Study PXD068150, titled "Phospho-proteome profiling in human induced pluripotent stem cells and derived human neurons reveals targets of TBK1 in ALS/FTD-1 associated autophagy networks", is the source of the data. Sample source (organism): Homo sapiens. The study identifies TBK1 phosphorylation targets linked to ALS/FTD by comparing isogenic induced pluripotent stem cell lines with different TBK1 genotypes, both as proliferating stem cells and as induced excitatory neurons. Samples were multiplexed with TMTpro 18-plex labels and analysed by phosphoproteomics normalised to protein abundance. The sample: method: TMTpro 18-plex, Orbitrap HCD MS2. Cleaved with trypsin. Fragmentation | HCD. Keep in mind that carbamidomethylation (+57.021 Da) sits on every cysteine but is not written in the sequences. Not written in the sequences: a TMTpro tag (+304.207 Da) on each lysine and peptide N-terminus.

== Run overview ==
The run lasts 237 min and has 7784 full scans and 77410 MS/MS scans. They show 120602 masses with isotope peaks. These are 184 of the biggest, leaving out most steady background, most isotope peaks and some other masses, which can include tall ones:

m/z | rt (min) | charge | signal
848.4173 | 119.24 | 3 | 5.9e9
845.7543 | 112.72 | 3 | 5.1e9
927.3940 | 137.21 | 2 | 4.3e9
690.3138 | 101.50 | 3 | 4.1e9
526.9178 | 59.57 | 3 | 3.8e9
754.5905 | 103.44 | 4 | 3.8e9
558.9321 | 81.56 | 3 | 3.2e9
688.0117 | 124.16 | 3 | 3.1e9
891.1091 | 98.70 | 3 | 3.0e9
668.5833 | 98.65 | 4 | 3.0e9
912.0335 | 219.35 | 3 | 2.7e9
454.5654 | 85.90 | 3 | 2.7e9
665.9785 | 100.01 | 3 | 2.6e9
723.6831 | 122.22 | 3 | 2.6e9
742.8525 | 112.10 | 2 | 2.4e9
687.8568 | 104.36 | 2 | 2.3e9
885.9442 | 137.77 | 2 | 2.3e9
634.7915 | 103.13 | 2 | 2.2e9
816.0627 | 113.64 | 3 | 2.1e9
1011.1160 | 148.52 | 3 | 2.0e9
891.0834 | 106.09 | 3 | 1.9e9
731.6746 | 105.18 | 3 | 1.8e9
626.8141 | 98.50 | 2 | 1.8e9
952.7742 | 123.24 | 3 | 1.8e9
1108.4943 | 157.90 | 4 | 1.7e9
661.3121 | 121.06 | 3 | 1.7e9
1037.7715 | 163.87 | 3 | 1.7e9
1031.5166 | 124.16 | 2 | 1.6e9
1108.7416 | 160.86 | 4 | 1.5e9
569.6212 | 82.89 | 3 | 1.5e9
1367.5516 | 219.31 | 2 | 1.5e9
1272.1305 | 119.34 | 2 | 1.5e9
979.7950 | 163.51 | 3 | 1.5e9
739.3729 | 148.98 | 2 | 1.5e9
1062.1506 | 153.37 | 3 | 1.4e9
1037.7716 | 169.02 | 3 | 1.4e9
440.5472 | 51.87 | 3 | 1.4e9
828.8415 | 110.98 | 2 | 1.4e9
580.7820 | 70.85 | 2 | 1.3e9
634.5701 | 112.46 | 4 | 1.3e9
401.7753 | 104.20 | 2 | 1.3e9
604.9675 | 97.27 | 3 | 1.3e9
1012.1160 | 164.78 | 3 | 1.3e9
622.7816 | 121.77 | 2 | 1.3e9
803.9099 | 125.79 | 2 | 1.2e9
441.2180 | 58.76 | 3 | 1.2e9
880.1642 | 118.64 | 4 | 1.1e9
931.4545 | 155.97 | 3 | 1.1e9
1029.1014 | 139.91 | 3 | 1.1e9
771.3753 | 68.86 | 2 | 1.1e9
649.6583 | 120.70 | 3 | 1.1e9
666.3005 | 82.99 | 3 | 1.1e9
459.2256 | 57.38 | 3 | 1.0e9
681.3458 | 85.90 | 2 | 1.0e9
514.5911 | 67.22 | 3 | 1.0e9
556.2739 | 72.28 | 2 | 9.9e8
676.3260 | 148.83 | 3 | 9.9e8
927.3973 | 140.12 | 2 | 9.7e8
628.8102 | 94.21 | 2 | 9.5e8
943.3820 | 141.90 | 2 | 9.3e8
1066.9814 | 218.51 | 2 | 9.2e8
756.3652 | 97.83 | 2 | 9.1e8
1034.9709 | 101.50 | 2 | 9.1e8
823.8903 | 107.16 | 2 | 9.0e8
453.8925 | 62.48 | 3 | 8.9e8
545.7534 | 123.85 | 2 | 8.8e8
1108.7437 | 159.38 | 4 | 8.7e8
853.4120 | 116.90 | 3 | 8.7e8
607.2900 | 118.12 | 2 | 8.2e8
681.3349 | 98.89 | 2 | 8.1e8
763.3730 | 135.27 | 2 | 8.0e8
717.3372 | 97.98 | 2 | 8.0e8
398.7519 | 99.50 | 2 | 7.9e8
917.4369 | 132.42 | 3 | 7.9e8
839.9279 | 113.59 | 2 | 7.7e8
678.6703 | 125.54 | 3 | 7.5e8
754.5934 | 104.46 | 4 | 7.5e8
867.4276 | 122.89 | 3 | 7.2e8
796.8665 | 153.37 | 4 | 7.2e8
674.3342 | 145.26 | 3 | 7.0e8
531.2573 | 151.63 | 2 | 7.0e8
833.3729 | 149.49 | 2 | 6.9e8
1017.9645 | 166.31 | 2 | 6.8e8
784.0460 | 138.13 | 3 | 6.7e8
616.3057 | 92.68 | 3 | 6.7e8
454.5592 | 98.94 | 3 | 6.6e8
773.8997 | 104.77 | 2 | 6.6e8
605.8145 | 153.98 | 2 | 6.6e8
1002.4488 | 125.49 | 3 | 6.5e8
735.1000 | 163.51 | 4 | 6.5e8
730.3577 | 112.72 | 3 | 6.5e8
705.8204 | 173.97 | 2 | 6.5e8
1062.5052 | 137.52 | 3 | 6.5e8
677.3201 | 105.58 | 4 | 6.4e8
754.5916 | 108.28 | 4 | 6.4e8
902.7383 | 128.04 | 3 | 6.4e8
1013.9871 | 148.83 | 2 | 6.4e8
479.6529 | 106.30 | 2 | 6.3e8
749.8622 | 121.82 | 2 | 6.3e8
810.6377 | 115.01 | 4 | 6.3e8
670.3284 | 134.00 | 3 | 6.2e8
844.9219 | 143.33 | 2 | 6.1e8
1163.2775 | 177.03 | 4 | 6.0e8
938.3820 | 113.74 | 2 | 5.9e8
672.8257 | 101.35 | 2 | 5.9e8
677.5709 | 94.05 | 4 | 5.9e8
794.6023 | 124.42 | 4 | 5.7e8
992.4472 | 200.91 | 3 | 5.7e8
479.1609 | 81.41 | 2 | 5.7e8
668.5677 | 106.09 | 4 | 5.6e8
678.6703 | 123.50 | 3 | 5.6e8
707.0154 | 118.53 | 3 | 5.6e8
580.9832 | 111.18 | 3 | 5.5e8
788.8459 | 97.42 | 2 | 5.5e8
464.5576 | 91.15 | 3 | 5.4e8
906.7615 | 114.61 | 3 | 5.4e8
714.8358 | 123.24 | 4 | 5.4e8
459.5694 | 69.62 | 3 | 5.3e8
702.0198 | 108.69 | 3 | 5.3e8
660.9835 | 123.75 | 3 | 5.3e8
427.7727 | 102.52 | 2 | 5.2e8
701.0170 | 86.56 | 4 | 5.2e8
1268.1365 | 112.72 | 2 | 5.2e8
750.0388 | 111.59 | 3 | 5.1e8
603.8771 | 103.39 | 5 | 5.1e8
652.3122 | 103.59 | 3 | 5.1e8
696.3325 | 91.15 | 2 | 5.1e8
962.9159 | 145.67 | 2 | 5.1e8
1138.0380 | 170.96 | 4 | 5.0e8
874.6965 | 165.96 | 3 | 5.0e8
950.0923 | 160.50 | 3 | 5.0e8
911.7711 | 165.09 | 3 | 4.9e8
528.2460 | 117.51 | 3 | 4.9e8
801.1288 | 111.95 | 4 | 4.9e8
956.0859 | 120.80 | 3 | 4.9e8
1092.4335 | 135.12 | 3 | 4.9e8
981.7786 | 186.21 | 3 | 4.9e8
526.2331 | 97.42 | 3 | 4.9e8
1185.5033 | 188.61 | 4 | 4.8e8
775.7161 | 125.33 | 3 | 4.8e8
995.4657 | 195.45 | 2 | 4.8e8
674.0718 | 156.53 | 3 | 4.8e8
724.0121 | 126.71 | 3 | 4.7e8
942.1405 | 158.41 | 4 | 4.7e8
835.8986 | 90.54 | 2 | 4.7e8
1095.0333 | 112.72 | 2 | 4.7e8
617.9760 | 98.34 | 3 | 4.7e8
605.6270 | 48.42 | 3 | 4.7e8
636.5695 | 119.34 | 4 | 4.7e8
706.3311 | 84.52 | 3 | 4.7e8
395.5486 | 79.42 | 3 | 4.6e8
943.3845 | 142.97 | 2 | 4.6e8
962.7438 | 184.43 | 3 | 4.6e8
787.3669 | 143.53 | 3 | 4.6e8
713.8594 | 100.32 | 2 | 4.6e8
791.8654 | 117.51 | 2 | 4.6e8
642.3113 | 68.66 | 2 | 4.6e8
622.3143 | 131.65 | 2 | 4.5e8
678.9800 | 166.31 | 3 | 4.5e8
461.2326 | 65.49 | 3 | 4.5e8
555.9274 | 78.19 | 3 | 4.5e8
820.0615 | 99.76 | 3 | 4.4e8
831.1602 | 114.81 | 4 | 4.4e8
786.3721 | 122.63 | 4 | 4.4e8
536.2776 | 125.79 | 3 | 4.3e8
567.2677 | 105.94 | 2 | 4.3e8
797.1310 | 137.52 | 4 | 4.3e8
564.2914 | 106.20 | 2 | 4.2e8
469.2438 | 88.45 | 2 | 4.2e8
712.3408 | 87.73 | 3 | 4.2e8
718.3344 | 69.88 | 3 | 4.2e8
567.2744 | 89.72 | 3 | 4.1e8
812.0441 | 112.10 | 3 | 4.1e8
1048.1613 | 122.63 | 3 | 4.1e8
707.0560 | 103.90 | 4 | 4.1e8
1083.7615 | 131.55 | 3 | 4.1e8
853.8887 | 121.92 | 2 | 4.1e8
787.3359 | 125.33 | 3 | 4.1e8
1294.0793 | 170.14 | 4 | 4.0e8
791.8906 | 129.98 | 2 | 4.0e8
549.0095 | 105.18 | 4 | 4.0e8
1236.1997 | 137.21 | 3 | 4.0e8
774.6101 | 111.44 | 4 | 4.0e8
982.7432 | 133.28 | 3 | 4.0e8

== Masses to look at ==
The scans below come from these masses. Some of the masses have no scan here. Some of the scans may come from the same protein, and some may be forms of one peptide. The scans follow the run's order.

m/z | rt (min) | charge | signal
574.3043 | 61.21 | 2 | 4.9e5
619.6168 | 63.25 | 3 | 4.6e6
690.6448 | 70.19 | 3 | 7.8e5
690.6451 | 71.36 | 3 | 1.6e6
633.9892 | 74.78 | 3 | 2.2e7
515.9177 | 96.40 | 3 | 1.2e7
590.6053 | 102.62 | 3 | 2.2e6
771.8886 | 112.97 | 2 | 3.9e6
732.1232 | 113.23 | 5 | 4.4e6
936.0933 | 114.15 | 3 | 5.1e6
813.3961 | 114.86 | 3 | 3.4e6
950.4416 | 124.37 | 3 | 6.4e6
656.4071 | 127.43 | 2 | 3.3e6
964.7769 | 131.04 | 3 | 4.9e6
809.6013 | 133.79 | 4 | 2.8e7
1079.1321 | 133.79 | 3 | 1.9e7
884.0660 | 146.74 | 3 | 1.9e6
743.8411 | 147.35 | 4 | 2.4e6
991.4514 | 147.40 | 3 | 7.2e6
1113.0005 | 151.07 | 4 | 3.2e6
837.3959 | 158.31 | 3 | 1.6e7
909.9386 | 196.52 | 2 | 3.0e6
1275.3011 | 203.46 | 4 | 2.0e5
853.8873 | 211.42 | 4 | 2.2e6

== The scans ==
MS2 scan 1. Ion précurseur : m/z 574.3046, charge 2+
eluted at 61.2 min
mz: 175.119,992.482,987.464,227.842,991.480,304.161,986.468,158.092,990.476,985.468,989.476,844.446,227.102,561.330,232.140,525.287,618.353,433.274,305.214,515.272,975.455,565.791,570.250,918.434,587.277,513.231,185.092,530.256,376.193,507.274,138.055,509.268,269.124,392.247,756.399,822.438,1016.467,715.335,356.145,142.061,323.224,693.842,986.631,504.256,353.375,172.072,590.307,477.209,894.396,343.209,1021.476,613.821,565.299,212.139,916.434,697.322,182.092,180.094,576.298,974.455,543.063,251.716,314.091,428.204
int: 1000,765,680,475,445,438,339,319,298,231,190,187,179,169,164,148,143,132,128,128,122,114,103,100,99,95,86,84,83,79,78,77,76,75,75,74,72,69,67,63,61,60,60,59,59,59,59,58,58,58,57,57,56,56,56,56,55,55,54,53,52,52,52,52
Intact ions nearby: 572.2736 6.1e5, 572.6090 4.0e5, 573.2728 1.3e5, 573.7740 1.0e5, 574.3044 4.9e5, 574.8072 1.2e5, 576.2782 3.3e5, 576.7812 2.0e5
Peak labels: y1 (175.119), y2 (304.161), y4 (530.256), y5 (587.277), y6 (715.335), b1 (433.274), b2 (561.330), b3 (618.353), b5 (844.446), y1-NH3 (158.092), y4-NH3 (513.231), y5-NH3 (570.250), y6-H2O (697.322), precursor-H2O^2 (565.299), precursor-NH3^2 (565.791), int(PEE) (356.145), intact tag (305.214)
Likeliest peptide: QQGPEER
Confidence in the match: high, 98%
Source protein: Protein timeless homolog (TIMELESS, Q9UNS1)

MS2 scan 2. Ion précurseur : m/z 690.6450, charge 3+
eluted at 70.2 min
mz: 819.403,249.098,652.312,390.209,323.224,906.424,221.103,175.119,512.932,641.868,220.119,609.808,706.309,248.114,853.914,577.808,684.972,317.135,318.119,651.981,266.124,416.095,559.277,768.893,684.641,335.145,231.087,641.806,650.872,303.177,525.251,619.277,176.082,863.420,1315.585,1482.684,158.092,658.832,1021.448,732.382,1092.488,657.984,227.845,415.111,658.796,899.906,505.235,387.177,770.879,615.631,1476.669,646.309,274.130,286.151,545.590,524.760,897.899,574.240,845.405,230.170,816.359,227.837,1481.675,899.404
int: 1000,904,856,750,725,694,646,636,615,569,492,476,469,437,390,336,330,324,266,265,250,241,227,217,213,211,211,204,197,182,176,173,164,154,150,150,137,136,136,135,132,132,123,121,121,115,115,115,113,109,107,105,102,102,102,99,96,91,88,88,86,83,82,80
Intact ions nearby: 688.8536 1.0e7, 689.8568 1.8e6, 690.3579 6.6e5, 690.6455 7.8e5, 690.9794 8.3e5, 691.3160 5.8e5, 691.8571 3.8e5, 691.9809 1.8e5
Peak labels: y1 (175.119), y2 (303.177), y3 (390.209), y4 (505.235), y5 (619.277), y6 (706.309), y8 (906.424), y9 (1021.448), y10 (1092.488), y1-NH3 (158.092), y2-NH3 (286.151), y13-H2O (1315.585), b8-NH3^2 (574.240), precursor-H3PO4^3 (657.984), precursor-H2O^3 (684.641), precursor-NH3^3 (684.972)
Likeliest peptide: QHS(ph)PGSADSLSNDSQR
Confidence in the match: fairly high, 85%
Other contenders: QHSPGS(ph)ADSLSNDSQR (very low, 15%)
Source protein: Protein CBFA2T2 (CBFA2T2, O43439)

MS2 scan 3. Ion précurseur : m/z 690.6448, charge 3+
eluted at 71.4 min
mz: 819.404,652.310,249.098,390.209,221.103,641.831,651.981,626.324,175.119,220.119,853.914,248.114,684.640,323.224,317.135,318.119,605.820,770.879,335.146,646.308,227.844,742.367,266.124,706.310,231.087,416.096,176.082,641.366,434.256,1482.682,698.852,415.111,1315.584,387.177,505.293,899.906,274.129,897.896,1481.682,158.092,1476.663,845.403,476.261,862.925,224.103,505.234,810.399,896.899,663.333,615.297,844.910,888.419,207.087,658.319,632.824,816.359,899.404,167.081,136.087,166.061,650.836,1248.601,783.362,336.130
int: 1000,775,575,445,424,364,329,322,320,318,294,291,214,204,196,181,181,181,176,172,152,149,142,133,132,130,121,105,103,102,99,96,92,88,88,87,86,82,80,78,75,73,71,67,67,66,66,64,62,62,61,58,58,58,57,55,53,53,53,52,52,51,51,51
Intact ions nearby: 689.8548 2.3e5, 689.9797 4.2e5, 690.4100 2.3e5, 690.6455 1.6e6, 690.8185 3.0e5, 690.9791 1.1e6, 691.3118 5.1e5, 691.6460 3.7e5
Same precursor as scan 2. The peaks in common include scan 2's y1, y3, y4 and y6.
Peak labels: y1 (175.119), y3 (390.209), y4 (505.234), y6 (706.310), y7 (819.404), y1-NH3 (158.092), y8-H2O (888.419), y13-H2O (1315.584), precursor-H2O^3 (684.640)
Likeliest peptide: QHS(ph)PGSADSLSNDSQR
Confidence in the match: low, 55%
Other contenders: QHSPGSADS(ph)LSNDSQR (very low, 30%)
Source protein: Protein CBFA2T2 (CBFA2T2, O43439)

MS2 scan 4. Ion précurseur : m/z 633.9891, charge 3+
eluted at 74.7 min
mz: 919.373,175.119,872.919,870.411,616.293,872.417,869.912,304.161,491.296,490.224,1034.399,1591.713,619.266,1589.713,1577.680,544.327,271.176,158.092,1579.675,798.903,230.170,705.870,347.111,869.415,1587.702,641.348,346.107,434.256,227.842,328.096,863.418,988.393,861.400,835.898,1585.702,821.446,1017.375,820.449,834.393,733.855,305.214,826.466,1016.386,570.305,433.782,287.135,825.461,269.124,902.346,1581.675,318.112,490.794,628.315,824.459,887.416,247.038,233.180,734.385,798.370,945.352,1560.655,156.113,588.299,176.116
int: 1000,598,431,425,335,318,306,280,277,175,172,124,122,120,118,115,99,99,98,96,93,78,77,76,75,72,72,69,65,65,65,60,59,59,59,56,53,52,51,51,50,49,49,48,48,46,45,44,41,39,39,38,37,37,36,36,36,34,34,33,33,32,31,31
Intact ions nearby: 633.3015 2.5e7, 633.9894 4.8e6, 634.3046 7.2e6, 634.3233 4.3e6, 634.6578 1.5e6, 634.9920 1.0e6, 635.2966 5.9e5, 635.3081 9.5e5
Peak labels: y1 (175.119), y2 (304.161), y4 (490.224), y5 (619.266), y8 (919.373), y9 (1034.399), y10^2 (733.855), b1 (434.256), b2^2 (433.782), b3^2 (491.296), b6^2 (641.348), b7^2 (705.870), b8^2 (734.385), b9^2 (798.903), b10^2 (863.418), y1-NH3 (158.092), y2-NH3 (287.135), y8-NH3 (902.346), y9-H2O (1016.386), y9-NH3 (1017.375), precursor-NH3^3 (628.315), intact tag (305.214)
Likeliest peptide: EKN(deam)GNEEGEER
Confidence in the match: high, 99%
Source protein: BOS complex subunit NOMO1 (NOMO1, Q15155) (or a close relative)

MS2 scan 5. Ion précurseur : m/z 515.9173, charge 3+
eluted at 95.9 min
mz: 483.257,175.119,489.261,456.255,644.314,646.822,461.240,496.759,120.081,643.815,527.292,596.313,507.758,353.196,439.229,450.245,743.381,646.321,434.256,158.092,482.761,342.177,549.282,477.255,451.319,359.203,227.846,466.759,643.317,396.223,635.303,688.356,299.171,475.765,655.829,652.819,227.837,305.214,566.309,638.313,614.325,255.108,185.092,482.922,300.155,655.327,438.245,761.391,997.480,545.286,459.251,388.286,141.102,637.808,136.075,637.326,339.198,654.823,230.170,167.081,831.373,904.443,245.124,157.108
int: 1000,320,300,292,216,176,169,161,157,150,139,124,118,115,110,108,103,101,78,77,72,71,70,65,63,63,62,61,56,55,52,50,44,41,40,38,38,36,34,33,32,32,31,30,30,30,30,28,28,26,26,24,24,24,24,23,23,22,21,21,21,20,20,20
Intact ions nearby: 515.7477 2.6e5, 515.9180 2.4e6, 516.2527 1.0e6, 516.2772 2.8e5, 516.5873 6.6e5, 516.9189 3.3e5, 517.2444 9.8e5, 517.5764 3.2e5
Peak labels: y1 (175.119), y3 (359.203), y4 (456.255), y5 (527.292), b1 (434.256), b2 (549.282), b3^2 (353.196), y1-H2O (157.108), y1-NH3 (158.092), y2-NH3 (245.124), y3-NH3 (342.177), y4-H2O (438.245), y4-NH3 (439.229), y6-H3PO4 (596.313), y7-H3PO4 (743.381), y8-H3PO4^2 (450.245), y9-H3PO4^2 (507.758), b3-NH3 (688.356), b5-H3PO4^2 (461.240), b6-H3PO4^2 (496.759), b7-H3PO4^2 (545.286), b9-H3PO4^2 (637.326), precursor-H3PO4^3 (483.257), int(PS-H2O) (167.081), int(PS) (185.092), imm(F) (120.081), intact tag (305.214)
Likeliest peptide: EDRFS(ph)APPSR
Confidence in the match: high, 99%
Source protein: YLP motif-containing protein 1 (YLPM1, P49750)

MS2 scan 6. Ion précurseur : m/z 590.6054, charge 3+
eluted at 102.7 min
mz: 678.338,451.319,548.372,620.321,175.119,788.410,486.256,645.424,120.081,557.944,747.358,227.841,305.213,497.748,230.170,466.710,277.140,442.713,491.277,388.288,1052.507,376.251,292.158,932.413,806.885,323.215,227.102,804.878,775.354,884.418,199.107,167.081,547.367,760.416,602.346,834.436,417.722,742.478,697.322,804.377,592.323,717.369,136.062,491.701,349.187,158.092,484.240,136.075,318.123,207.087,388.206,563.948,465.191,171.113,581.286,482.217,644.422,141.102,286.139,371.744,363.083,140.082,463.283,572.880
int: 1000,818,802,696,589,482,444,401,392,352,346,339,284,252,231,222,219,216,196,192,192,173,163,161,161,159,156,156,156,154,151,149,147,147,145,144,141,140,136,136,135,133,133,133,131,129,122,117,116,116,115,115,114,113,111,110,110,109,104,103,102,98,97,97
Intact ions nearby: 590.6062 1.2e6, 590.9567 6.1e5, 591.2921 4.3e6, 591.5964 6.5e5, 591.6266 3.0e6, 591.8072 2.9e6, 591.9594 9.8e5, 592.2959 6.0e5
Peak labels: y1 (175.119), y3 (482.217), y4 (581.286), y5 (678.338), y7^2 (491.701), b2 (491.277), b3 (620.321), b4 (717.369), b5 (788.410), y1-NH3 (158.092), y2-NH3 (318.123), y3-NH3 (465.191), y6-H3PO4 (747.358), y7-H3PO4 (884.418), y7-H3PO4^2 (442.713), y9-H3PO4 (1052.507), b7-H3PO4^2 (497.748), a2 (463.283), a3 (592.323), a5 (760.416), precursor-H3PO4^3 (557.944), int(EP-CO) (199.107), int(EP) (227.102), imm(F) (120.081), intact tag (305.213)
Likeliest peptide: GEEPAHS(ph)PVFCR
Confidence in the match: high, 99%
Source protein: Probable JmjC domain-containing histone demethylation protein 2C (JMJD1C, Q15652)

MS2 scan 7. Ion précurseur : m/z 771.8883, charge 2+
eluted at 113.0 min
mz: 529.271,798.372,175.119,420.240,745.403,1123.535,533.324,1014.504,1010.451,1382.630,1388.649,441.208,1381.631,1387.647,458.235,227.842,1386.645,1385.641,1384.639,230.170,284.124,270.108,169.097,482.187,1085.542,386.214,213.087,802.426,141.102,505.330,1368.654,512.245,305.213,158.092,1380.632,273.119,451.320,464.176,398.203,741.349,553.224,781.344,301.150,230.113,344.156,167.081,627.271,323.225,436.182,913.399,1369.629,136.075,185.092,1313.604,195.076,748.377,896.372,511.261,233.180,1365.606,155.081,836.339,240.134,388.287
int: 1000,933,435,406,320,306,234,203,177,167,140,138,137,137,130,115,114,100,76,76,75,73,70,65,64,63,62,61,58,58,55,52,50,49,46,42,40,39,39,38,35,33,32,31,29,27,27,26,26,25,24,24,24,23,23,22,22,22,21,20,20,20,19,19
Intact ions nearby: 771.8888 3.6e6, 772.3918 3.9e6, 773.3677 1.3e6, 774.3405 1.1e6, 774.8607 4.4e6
Peak labels: y1 (175.119), y4 (458.235), y5 (529.271), y7 (741.349), y8 (798.372), y9 (913.399), y10 (1010.451), y11 (1123.535), b1 (420.240), b2 (533.324), b4 (745.403), b5 (802.426), b7 (1014.504), b8 (1085.542), b11 (1368.654), y1-NH3 (158.092), y2-NH3 (273.119), y3-NH3 (344.156), y4-NH3 (441.208), y5-H2O (511.261), y5-NH3 (512.245), y6-NH3 (627.271), y8-NH3 (781.344), y9-NH3 (896.372), a2 (505.330), int(AP-CO) (141.102), int(GP) (155.081), int(AP) (169.097), int(PD-CO) (185.092), int(PD) (213.087), int(APA) (240.134), int(PDG) (270.108), int(PDA) (284.124), int(PDGPD) (482.187), int(PDGPDA) (553.224), intact tag (305.213)
Likeliest peptide: DLPDGPDAPADR
Confidence in the match: high, 99%
Source protein: Synaptosomal-associated protein 29 (SNAP29, O95721)

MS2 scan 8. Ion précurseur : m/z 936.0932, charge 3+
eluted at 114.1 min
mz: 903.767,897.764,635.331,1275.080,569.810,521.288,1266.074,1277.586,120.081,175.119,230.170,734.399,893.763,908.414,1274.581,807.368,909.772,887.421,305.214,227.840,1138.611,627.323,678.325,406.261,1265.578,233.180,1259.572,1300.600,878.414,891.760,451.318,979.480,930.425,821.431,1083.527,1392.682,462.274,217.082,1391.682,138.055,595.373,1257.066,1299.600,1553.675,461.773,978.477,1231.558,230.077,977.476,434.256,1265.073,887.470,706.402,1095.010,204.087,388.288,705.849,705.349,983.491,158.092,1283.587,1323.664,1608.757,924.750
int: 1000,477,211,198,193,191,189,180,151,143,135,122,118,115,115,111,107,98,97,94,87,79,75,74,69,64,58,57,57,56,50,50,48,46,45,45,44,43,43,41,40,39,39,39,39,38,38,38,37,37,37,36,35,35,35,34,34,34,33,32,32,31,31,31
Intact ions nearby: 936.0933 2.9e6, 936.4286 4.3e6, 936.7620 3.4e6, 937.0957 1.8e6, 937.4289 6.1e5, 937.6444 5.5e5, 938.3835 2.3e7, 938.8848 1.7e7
Peak labels: y1 (175.119), y5^2 (461.773), y7 (1138.611), y7^2 (569.810), y8^2 (627.323), b1 (406.261), b2 (521.288), b3 (635.331), b4 (734.399), b5 (821.431), b7 (1083.527), b9 (1299.600), y1-NH3 (158.092), y10-H3PO4^2 (705.349), a4 (706.402), precursor-NH3^3 (930.425), imm(F) (120.081), intact tag (305.214), y5^2 iso1 (462.274), y10-H3PO4^2 iso1 (705.849), b9 iso1 (1300.600)
Likeliest peptide: TDNVSDFSESS(ph)DSENSNKR
Confidence in the match: low, 50%
Other contenders: TDNVSDFSES(ph)SDSENSNKR (low, 50%)
Source protein: Probable JmjC domain-containing histone demethylation protein 2C (JMJD1C, Q15652)

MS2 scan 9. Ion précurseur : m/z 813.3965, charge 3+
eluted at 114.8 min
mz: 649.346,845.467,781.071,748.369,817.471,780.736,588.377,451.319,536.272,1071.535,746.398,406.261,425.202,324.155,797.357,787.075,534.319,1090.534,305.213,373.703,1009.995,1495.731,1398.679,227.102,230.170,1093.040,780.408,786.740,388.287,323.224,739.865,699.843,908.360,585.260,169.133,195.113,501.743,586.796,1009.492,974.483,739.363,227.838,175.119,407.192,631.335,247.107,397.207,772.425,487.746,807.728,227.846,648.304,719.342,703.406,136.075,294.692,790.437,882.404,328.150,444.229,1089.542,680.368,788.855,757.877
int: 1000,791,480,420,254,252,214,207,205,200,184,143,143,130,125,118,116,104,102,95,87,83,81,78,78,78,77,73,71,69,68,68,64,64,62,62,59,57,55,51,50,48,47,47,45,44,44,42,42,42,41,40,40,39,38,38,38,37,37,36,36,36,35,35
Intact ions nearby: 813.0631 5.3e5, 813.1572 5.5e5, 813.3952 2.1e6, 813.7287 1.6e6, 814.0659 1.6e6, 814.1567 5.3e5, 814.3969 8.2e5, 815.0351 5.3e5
Peak labels: y1 (451.319), y2 (588.377), y2^2 (294.692), y3 (703.406), y7^2 (585.260), y11^2 (797.357), b1 (406.261), b2 (534.319), b3 (649.346), b4 (746.398), b5 (845.467), y4-H3PO4 (772.425), y5-H3PO4^2 (444.229), y6-H3PO4 (974.483), y6-H3PO4^2 (487.746), y7-H3PO4 (1071.535), y7-H3PO4^2 (536.272), y8-H3PO4^2 (586.796), y10-H3PO4 (1398.679), y10-H3PO4^2 (699.843), y11-H3PO4 (1495.731), y11-H3PO4^2 (748.369), b3-H2O (631.335), a5 (817.471), precursor-H3PO4^3 (780.736), int(PP) (195.113), int(PE) (227.102), int(PPE) (324.155), int(PET) (328.150), int(PPET) (425.202), intact tag (305.213), precursor-H3PO4^3 iso1 (781.071)
Likeliest peptide: TQDPVPPETPSDS(ph)DHK
Confidence in the match: low, 50%
Other contenders: TQDPVPPETPS(ph)DSDHK (low, 45%)
Source protein: Mediator of RNA polymerase II transcription subunit 19 (MED19, A0JLT2)

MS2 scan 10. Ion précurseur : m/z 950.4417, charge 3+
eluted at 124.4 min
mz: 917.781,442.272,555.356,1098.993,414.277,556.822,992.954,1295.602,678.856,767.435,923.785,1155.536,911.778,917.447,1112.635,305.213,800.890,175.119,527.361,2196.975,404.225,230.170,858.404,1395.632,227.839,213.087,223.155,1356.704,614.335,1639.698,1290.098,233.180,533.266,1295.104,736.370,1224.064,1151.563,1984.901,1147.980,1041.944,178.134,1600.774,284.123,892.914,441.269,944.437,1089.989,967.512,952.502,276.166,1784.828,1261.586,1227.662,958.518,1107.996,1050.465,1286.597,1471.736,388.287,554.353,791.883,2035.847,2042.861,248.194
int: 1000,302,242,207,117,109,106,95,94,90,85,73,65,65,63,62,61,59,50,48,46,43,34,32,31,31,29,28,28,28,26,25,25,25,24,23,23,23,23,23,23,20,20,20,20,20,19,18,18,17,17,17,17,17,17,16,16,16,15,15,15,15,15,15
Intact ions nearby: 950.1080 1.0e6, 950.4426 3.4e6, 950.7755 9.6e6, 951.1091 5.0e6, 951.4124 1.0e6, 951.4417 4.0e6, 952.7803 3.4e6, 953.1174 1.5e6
Peak labels: none
Likeliest peptide: no confident match

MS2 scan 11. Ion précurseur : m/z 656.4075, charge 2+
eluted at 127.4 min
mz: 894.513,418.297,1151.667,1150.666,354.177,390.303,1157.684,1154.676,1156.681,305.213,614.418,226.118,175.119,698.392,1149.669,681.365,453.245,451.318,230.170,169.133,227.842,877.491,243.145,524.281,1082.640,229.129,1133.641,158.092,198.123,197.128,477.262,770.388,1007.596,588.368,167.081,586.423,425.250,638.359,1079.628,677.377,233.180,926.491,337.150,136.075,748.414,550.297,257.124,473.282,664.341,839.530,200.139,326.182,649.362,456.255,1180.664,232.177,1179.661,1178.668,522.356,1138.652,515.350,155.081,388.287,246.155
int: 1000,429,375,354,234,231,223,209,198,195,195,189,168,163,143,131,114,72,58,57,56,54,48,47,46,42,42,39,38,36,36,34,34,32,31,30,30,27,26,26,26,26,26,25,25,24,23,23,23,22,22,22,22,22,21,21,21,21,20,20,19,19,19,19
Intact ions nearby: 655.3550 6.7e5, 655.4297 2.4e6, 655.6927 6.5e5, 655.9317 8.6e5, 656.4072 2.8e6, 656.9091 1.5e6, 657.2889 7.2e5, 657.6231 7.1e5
Peak labels: y1 (175.119), y2 (246.155), y4 (473.282), y6 (698.392), y8 (894.513), b1 (418.297), b2 (515.350), b3 (614.418), b5 (839.530), y1-NH3 (158.092), y2-NH3 (229.129), y4-NH3 (456.255), y6-NH3 (681.365), y8-NH3 (877.491), a1 (390.303), a3 (586.423), int(PV-CO) (169.133), int(PV) (197.128), int(PQ-CO) (198.123), int(PQ) (226.118), int(QQ) (257.124), int(PQQ) (354.177), int(VPQQ) (453.245), int(PQQVA) (524.281), int(PVPQQ) (550.297), int(PVPQQV) (649.362), intact tag (305.213)
Likeliest peptide: IPVPQQVAR
Confidence in the match: high, 99%
Source protein: Leucine--tRNA ligase, mitochondrial (LARS2, Q15031)

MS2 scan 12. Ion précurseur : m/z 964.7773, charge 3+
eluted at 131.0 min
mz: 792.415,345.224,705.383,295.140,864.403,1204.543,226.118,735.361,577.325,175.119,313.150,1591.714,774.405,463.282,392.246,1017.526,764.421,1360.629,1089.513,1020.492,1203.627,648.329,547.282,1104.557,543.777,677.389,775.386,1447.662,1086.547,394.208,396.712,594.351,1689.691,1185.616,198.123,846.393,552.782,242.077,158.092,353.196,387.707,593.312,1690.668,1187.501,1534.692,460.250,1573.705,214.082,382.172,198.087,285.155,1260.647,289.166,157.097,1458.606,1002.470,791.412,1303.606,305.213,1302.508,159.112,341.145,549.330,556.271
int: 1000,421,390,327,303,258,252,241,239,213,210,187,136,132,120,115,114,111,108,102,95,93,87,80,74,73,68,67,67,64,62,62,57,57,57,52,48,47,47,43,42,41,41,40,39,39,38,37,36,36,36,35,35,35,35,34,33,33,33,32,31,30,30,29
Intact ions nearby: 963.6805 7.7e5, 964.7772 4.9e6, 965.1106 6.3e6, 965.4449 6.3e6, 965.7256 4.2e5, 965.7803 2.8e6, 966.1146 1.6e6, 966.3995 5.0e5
Peak labels: y1 (175.119), y3 (345.224), y4 (460.250), y5 (547.282), y6 (648.329), y7 (735.361), y8 (864.403), y10 (1020.492), y11 (1187.501), y12 (1302.508), y14 (1458.606), y17 (1689.691), b1 (392.246), b2 (463.282), b3 (577.325), b4 (705.383), b5 (792.415), b7 (1017.526), b8 (1104.557), b9 (1203.627), b10 (1260.647), y1-NH3 (158.092), y8-H2O (846.393), y11-H3PO4 (1089.513), y12-H3PO4 (1204.543), y13-H3PO4 (1303.606), y14-H3PO4 (1360.629), y15-H3PO4 (1447.662), y16-H3PO4 (1534.692), y17-H3PO4 (1591.714), b5-H2O (774.405), b5-NH3 (775.386), b8-H2O (1086.547), b9-H2O (1185.616), a3 (549.330), a4 (677.389), a5 (764.421), int(VG) (157.097), int(PQ-CO) (198.123), int(PQ) (226.118), int(QSP-H2O) (295.140), int(QSP) (313.150), int(PQSVGS) (556.271), intact tag (305.213)
Likeliest peptide: SANQSPQSVGSSGVDS(ph)GVESTSDGLR
Confidence in the match: high, 99%
Source protein: Phosphatidate phosphatase LPIN1 (LPIN1, Q14693)

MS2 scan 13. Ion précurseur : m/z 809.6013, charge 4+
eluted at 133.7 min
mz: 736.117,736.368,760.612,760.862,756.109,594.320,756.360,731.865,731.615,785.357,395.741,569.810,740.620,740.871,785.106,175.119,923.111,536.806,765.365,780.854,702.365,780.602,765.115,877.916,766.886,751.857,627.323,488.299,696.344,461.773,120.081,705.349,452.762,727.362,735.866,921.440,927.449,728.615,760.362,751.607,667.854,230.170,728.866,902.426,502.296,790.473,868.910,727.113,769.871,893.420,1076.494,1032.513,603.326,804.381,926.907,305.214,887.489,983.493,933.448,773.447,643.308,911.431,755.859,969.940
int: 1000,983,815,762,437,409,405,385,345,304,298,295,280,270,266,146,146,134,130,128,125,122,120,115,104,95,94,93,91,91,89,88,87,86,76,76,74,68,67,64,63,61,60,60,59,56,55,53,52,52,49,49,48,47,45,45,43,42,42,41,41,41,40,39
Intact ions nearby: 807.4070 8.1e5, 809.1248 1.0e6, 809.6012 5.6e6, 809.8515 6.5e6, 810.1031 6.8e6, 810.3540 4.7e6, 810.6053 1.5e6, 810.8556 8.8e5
Peak labels: y1 (175.119), y5^2 (461.773), y7^2 (569.810), y8^2 (627.323), b4 (790.473), b4^2 (395.741), b5^2 (452.762), b6^2 (502.296), b8^2 (643.308), y10-H3PO4^2 (705.349), y11-H3PO4^2 (769.871), y13-H3PO4^2 (926.907), b4-NH3 (773.447), b5-NH3 (887.489), b7-H3PO4^2 (536.806), b8-H3PO4^2 (594.320), b9-H3PO4^2 (667.854), precursor-H3PO4^4 (785.106), imm(F) (120.081), intact tag (305.214), precursor-H3PO4^4 iso1 (785.357)
Likeliest peptide: LRTDNVS(ph)DFS(ph)ESS(ph)DSENSNKR
Confidence in the match: low, 45%
Other contenders: LRTDNVS(ph)DFS(ph)ES(ph)SDSENSNKR (low, 40%); LRTDNVS(ph)DFSES(ph)S(ph)DSENSNKR (very low, 10%)
Source protein: Probable JmjC domain-containing histone demethylation protein 2C (JMJD1C, Q15652)

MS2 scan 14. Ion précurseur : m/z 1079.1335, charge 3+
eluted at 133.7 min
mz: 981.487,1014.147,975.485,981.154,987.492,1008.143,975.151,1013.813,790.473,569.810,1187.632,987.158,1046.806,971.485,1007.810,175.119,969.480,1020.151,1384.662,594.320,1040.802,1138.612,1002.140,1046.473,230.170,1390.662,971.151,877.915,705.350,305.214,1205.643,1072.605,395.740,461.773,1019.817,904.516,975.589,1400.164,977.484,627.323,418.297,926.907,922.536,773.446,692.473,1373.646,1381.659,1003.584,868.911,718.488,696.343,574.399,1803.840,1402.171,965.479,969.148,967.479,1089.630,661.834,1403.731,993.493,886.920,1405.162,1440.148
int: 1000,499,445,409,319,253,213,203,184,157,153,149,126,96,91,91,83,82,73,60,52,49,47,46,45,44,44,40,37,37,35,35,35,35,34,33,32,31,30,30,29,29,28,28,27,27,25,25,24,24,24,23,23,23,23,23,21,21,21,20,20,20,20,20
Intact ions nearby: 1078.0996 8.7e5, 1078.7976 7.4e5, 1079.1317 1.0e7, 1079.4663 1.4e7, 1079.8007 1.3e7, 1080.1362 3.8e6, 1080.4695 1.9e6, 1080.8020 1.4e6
Peak labels: y1 (175.119), y5 (922.536), y5^2 (461.773), y7 (1138.612), y7^2 (569.810), y8^2 (627.323), b1 (418.297), b2 (574.399), b4 (790.473), b4^2 (395.740), b5 (904.516), b6 (1003.584), y9-H3PO4^2 (661.834), y10-H3PO4^2 (705.350), y13-H3PO4^2 (926.907), b4-NH3 (773.446), b7-H3PO4 (1072.605), b8-H3PO4 (1187.632), b8-H3PO4^2 (594.320), a6 (975.589), precursor-H3PO4^3 (1046.473), intact tag (305.214), precursor-H3PO4^3 iso1 (1046.806)
Likeliest peptide: LRTDNVS(ph)DFS(ph)ESS(ph)DSENSNKR
Confidence in the match: medium, 75%
Other contenders: LRTDNVS(ph)DFS(ph)ES(ph)SDSENSNKR (very low, 10%); LRTDNVS(ph)DFSES(ph)S(ph)DSENSNKR (very low, 10%)
Source protein: Probable JmjC domain-containing histone demethylation protein 2C (JMJD1C, Q15652)

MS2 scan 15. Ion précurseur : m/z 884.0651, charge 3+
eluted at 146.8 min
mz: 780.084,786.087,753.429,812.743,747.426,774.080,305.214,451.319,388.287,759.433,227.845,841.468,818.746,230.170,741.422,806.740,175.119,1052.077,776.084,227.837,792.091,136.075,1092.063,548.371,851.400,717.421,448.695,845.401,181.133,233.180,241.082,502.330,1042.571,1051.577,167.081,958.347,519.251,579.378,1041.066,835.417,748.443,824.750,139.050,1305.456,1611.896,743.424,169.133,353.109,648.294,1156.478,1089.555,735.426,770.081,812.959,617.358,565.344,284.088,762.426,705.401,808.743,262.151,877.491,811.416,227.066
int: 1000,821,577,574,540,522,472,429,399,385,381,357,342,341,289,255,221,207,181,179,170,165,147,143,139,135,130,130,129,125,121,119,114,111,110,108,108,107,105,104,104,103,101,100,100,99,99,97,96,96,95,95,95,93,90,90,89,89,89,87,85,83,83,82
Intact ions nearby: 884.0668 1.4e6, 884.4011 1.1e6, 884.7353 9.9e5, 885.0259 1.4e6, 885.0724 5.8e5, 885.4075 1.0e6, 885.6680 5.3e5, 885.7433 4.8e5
Peak labels: none
Likeliest peptide: no peptide assigned

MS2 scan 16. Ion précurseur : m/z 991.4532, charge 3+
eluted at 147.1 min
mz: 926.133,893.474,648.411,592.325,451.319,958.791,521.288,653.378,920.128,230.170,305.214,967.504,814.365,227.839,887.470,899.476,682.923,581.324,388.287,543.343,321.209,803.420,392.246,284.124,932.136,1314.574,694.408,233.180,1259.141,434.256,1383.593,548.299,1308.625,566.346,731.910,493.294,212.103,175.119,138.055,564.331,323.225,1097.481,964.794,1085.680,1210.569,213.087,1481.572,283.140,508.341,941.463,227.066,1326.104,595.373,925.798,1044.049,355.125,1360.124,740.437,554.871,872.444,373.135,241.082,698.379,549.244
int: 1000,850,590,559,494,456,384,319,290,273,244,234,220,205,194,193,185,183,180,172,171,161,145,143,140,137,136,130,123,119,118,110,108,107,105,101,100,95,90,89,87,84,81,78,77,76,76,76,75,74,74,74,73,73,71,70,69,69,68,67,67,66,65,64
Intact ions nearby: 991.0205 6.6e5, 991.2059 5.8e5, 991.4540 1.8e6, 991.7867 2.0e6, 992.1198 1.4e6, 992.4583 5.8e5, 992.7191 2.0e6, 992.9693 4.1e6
Peak labels: y1 (451.319), y2 (566.346), y3 (653.378), y4 (1085.680), y4^2 (543.343), y6^2 (648.411), y7^2 (731.910), b1 (392.246), b2 (521.288), b3 (592.325), b5 (803.420), y7-H3PO4^2 (682.923), y8-H3PO4^2 (740.437), b6-H3PO4 (872.444), a2 (493.294), a3 (564.331), precursor-H3PO4^3 (958.791), int(APN) (283.140), intact tag (305.214)
Likeliest peptide: SEAPNS(ph)S(ph)EEDS(ph)PIKSDK
Confidence in the match: fairly high, 95%
Source protein: ZZ-type zinc finger-containing protein 3 (ZZZ3, Q8IYH5)

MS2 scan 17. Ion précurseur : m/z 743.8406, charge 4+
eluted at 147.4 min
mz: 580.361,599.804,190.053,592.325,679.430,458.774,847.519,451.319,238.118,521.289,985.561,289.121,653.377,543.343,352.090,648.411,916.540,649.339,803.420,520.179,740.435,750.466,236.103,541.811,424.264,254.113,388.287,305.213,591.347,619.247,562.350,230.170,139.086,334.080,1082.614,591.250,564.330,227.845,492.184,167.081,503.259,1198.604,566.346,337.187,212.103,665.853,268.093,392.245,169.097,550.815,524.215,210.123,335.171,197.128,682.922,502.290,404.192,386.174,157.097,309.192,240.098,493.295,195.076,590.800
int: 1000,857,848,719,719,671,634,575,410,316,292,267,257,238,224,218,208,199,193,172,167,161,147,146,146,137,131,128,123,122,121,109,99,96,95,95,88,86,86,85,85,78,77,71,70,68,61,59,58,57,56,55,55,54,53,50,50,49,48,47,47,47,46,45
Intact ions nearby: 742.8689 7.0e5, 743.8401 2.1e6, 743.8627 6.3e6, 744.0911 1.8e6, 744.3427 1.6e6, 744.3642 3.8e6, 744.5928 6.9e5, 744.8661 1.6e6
Same neutral mass as scan 16, in a different charge state and at about the same time. Shared peaks include scan 16's b2, b3, b5, y1, y2, y3, y4^2 and y6^2.
Peak labels: y1 (451.319), y2 (566.346), y3 (653.377), y4^2 (543.343), y6^2 (648.411), b1 (392.245), b2 (521.289), b3 (592.325), b5 (803.420), y7-H3PO4^2 (682.922), y8-H3PO4^2 (740.435), a2 (493.295), a3 (564.330), intact tag (305.213)
Likeliest peptide: SEAPNS(ph)S(ph)EEDS(ph)PIKSDK
Confidence in the match: fairly high, 95%
Source protein: ZZ-type zinc finger-containing protein 3 (ZZZ3, Q8IYH5)

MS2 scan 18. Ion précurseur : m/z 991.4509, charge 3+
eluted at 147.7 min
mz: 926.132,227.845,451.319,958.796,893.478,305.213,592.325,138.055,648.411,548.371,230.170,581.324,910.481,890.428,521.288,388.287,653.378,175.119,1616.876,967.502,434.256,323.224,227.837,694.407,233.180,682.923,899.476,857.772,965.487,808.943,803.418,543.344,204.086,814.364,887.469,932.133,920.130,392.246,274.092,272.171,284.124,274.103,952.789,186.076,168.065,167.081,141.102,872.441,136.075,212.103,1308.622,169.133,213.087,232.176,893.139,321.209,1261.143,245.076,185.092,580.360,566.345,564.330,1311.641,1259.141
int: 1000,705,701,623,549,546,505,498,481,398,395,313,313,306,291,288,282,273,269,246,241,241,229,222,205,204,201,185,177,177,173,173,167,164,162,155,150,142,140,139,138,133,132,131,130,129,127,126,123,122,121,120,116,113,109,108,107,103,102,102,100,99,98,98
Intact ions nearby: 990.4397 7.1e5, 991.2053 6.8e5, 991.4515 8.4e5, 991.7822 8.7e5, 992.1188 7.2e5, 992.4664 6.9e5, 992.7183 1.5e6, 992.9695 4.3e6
The same neutral mass as scan 17, in a different charge state and at about the same time. Shared peaks include that scan's b2, b3, b5, y1, y2, y3, y4^2 and y6^2.
Peak labels: y1 (451.319), y2 (566.345), y3 (653.378), y4^2 (543.344), y6^2 (648.411), b1 (392.246), b2 (521.288), b3 (592.325), b5 (803.418), y7-H3PO4^2 (682.923), b6-H3PO4 (872.441), a3 (564.330), precursor-H3PO4^3 (958.796), intact tag (305.213)
Likeliest peptide: SEAPNS(ph)S(ph)EEDS(ph)PIKSDK
Confidence in the match: fairly high, 95%
Source protein: ZZ-type zinc finger-containing protein 3 (ZZZ3, Q8IYH5)

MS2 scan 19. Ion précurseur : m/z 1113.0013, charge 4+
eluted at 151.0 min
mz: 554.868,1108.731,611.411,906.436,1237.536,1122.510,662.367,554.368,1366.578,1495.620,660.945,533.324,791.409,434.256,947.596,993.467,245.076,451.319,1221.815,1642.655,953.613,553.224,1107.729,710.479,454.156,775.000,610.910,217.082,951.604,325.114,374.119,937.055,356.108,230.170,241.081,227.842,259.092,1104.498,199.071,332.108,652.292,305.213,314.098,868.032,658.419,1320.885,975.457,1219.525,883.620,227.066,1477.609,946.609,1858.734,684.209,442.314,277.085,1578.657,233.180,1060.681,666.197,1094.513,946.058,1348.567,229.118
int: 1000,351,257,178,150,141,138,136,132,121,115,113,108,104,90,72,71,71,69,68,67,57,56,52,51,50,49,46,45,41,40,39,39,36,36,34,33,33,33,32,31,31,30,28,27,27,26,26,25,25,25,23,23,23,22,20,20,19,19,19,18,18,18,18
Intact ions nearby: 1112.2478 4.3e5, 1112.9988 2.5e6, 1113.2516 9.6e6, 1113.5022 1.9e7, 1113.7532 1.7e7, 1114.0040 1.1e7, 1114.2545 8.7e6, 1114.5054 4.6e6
Peak labels: none
Likeliest peptide: none found

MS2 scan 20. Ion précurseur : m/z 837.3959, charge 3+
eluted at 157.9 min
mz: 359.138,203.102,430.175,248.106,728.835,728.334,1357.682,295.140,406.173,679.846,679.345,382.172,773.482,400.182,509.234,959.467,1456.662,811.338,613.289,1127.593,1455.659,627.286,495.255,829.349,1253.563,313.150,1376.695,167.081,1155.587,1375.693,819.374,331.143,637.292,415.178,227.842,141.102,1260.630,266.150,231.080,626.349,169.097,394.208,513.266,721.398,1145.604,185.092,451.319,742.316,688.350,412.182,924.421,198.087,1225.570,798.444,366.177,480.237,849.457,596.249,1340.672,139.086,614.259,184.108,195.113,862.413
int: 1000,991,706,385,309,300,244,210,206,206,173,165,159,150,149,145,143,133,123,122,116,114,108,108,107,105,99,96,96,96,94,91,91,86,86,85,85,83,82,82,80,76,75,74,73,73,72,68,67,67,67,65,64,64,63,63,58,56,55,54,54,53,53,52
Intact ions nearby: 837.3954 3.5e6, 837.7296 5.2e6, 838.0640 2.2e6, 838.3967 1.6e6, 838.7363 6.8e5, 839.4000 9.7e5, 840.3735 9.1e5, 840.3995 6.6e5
Peak labels: none
Likeliest peptide: no confident match

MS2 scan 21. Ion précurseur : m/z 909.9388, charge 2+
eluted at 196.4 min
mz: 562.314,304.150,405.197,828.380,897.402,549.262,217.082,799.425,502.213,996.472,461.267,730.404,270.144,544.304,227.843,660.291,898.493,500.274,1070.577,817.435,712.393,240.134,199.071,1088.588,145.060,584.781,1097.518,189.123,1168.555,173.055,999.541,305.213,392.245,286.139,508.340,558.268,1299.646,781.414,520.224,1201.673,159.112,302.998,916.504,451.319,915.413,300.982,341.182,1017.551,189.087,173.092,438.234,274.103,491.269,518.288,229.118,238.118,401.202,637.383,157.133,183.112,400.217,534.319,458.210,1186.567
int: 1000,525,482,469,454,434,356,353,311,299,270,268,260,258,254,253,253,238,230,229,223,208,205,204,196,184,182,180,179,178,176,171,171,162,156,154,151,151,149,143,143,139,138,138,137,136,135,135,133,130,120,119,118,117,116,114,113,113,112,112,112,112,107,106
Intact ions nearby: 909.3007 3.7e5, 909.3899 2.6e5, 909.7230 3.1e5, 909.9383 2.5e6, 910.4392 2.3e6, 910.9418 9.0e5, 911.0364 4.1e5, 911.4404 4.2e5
Peak labels: y2 (189.123), y3 (304.150), y4 (405.197), y5 (520.224), b1 (392.245), b3 (660.291), b5 (828.380), b6 (915.413), b9 (1186.567), b10 (1299.646), y3-H2O (286.139), y5-H2O (502.213), b2-H3PO4 (461.267), b3-H3PO4 (562.314), b5-H3PO4 (730.404), b6-H3PO4 (817.435), b6-H2O (897.402), b7-H3PO4 (916.504), b7-H2O (996.472), b8-H3PO4 (1017.551), b8-H2O (1097.518), b9-H3PO4 (1088.588), b9-H2O (1168.555), b10-H3PO4 (1201.673), int(N(deam)G-CO) (145.060), int(N(deam)G) (173.055), int(TA) (173.092), int(DT-CO) (189.087), int(DT-H2O) (199.071), int(DT) (217.082), int(ID) (229.118), int(TPA) (270.144), int(TN(deam)G) (274.103), int(TAID) (401.202), intact tag (305.213)
Likeliest peptide: SS(ph)TPASVTAIDTN(deam)GL
Confidence in the match: fairly high, 90%
Source protein: Protein CBFA2T2 (CBFA2T2, O43439)

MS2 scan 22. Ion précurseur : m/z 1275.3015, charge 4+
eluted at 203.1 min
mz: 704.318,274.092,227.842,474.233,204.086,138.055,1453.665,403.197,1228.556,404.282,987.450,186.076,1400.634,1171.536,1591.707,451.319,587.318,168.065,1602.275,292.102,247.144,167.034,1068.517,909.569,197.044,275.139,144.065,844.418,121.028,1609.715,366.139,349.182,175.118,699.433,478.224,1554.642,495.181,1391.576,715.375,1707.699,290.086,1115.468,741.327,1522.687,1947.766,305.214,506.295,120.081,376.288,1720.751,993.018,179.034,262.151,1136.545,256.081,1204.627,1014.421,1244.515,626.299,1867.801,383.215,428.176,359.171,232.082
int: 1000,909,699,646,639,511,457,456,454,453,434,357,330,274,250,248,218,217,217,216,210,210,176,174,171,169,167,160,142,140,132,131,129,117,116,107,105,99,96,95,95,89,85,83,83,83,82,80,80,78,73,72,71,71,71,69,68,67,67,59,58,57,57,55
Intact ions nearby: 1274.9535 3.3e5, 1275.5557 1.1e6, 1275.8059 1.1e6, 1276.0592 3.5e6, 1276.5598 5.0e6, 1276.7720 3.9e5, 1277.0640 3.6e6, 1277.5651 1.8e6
Peak labels: y1 (175.118), y3 (383.215), y5 (626.299), y6 (741.327), y9 (1014.421), y10 (1115.468), y11 (1244.515), y12 (1391.576), y13 (1554.642), y16 (1867.801), y25^2 (1400.634), b1 (404.282), b4 (699.433), b6 (909.569), a1 (376.288), HexNAc fragment oxonium (138.055), HexNAc fragment oxonium (144.065), HexNAc-2H2O oxonium (168.065), HexNAc-H2O oxonium (186.076), HexNAc oxonium (204.086), NeuAc-H2O oxonium (274.092), NeuAc oxonium (292.102), HexHexNAc oxonium (366.139), Y0^3 (1068.517), Y0^2 (1602.275), int(PTND) (428.176), int(PPTPL) (506.295), imm(F) (120.081), intact tag (305.214)
Likeliest peptide: VPPTPLPTNDVDVYFETSADDNEHAR and O-linked sugar of composition HexNAc2Hex2NeuAc4 (+1894.646 Da), position not fixed by the fragments
Confidence in the match: fairly high, 90%
Source protein: Isoform 4 of Amyloid beta precursor like protein 2 (APLP2, Q06481-4) (or a close relative)

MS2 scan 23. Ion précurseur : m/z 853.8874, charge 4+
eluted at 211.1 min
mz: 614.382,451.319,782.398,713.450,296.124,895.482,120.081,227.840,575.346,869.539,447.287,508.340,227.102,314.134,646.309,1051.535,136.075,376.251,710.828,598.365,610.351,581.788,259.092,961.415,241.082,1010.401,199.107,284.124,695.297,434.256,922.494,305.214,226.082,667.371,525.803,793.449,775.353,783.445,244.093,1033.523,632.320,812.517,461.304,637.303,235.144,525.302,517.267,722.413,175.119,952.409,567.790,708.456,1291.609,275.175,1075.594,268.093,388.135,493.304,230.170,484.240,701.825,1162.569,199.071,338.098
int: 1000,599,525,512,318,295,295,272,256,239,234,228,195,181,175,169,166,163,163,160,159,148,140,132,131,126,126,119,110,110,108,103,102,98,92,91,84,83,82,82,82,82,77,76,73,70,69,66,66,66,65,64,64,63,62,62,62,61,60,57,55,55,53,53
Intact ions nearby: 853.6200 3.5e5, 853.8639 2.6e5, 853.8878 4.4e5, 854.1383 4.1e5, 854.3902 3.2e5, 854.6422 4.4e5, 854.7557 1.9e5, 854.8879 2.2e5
Peak labels: y1 (451.319), y2 (614.382), y3 (713.450), y4 (812.517), y5 (869.539), b1 (376.251), b2 (447.287), b3 (610.351), b4 (667.371), b5 (782.398), b6 (895.482), int(EP-CO) (199.107), int(EN-H2O) (226.082), int(EP) (227.102), int(EE-H2O) (241.082), int(EN) (244.093), int(EE) (259.092), int(PES-H2O) (296.124), int(PES) (314.134), int(EEE) (388.135), int(PESLG) (484.240), imm(Y) (136.075), intact tag (305.214)
Likeliest peptide: AAYGDLS(ph)S(ph)EEEEENEPESLGVVYK
Confidence in the match: low, 60%
Other contenders: AAYGDLS(ph)SEEEEENEPES(ph)LGVVYK (very low, 15%); AAYGDLSS(ph)EEEEENEPES(ph)LGVVYK (very low, 15%)
Source protein: E3 ubiquitin-protein ligase RNF113A (RNF113A, O15541)

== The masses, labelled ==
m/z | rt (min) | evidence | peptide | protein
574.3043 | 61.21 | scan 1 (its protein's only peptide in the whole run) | QQGPEER | TIMELESS (rests on one peptide)
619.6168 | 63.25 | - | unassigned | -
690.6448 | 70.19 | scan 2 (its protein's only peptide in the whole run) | QHS(ph)PGSADSLSNDSQR (site uncertain) | CBFA2T2 (rests on one peptide)
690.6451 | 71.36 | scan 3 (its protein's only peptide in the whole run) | QHS(ph)PGSADSLSNDSQR (site uncertain) | CBFA2T2 (rests on one peptide)
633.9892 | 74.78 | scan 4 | EKN(deam)GNEEGEER | NOMO1 (or a close relative)
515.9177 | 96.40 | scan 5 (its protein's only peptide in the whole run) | EDRFS(ph)APPSR | YLPM1 (rests on one peptide)
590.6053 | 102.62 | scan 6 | GEEPAHS(ph)PVFCR | JMJD1C
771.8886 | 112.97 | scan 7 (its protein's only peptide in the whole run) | DLPDGPDAPADR | SNAP29 (rests on one peptide)
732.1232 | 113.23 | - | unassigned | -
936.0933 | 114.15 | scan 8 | TDNVSDFSESS(ph)DSENSNKR (site uncertain) | JMJD1C
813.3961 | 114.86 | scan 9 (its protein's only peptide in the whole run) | TQDPVPPETPSDS(ph)DHK (site uncertain) | MED19 (rests on one peptide)
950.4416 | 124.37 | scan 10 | unassigned | -
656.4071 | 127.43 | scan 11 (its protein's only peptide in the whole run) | IPVPQQVAR | LARS2 (rests on one peptide)
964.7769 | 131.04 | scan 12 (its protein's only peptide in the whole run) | SANQSPQSVGSSGVDS(ph)GVESTSDGLR | LPIN1 (rests on one peptide)
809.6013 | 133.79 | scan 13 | LRTDNVS(ph)DFS(ph)ESS(ph)DSENSNKR (site uncertain) | JMJD1C
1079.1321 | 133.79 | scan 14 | LRTDNVS(ph)DFS(ph)ESS(ph)DSENSNKR (site uncertain) | JMJD1C
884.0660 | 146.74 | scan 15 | unassigned | -
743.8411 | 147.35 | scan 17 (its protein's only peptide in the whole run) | SEAPNS(ph)S(ph)EEDS(ph)PIKSDK | ZZZ3 (rests on one peptide)
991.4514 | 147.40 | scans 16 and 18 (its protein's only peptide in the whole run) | SEAPNS(ph)S(ph)EEDS(ph)PIKSDK | ZZZ3 (rests on one peptide)
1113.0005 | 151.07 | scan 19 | unassigned | -
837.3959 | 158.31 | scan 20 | unassigned | -
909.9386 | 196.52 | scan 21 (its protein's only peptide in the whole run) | SS(ph)TPASVTAIDTN(deam)GL | CBFA2T2 (rests on one peptide)
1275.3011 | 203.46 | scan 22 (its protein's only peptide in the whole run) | VPPTPLPTNDVDVYFETSADDNEHAR, carrying O-linked sugar of composition HexNAc2Hex2NeuAc4 (+1894.646 Da) at an undetermined site | APLP2 (or a close relative) (rests on one peptide)
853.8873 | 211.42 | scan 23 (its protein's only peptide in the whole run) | AAYGDLS(ph)S(ph)EEEEENEPESLGVVYK (site uncertain) | RNF113A (rests on one peptide)

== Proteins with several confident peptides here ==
- Scans 2, 3 and 21: 2 peptides of Protein CBFA2T2 (CBFA2T2, O43439). These scans cover residues 407-422 and 590-604 of its 604 residues.
- Scans 6, 8, 13 and 14: 3 peptides of Probable JmjC domain-containing histone demethylation protein 2C (JMJD1C, Q15652). These scans cover residues 367-387 and 1742-1753 of its 2540 residues.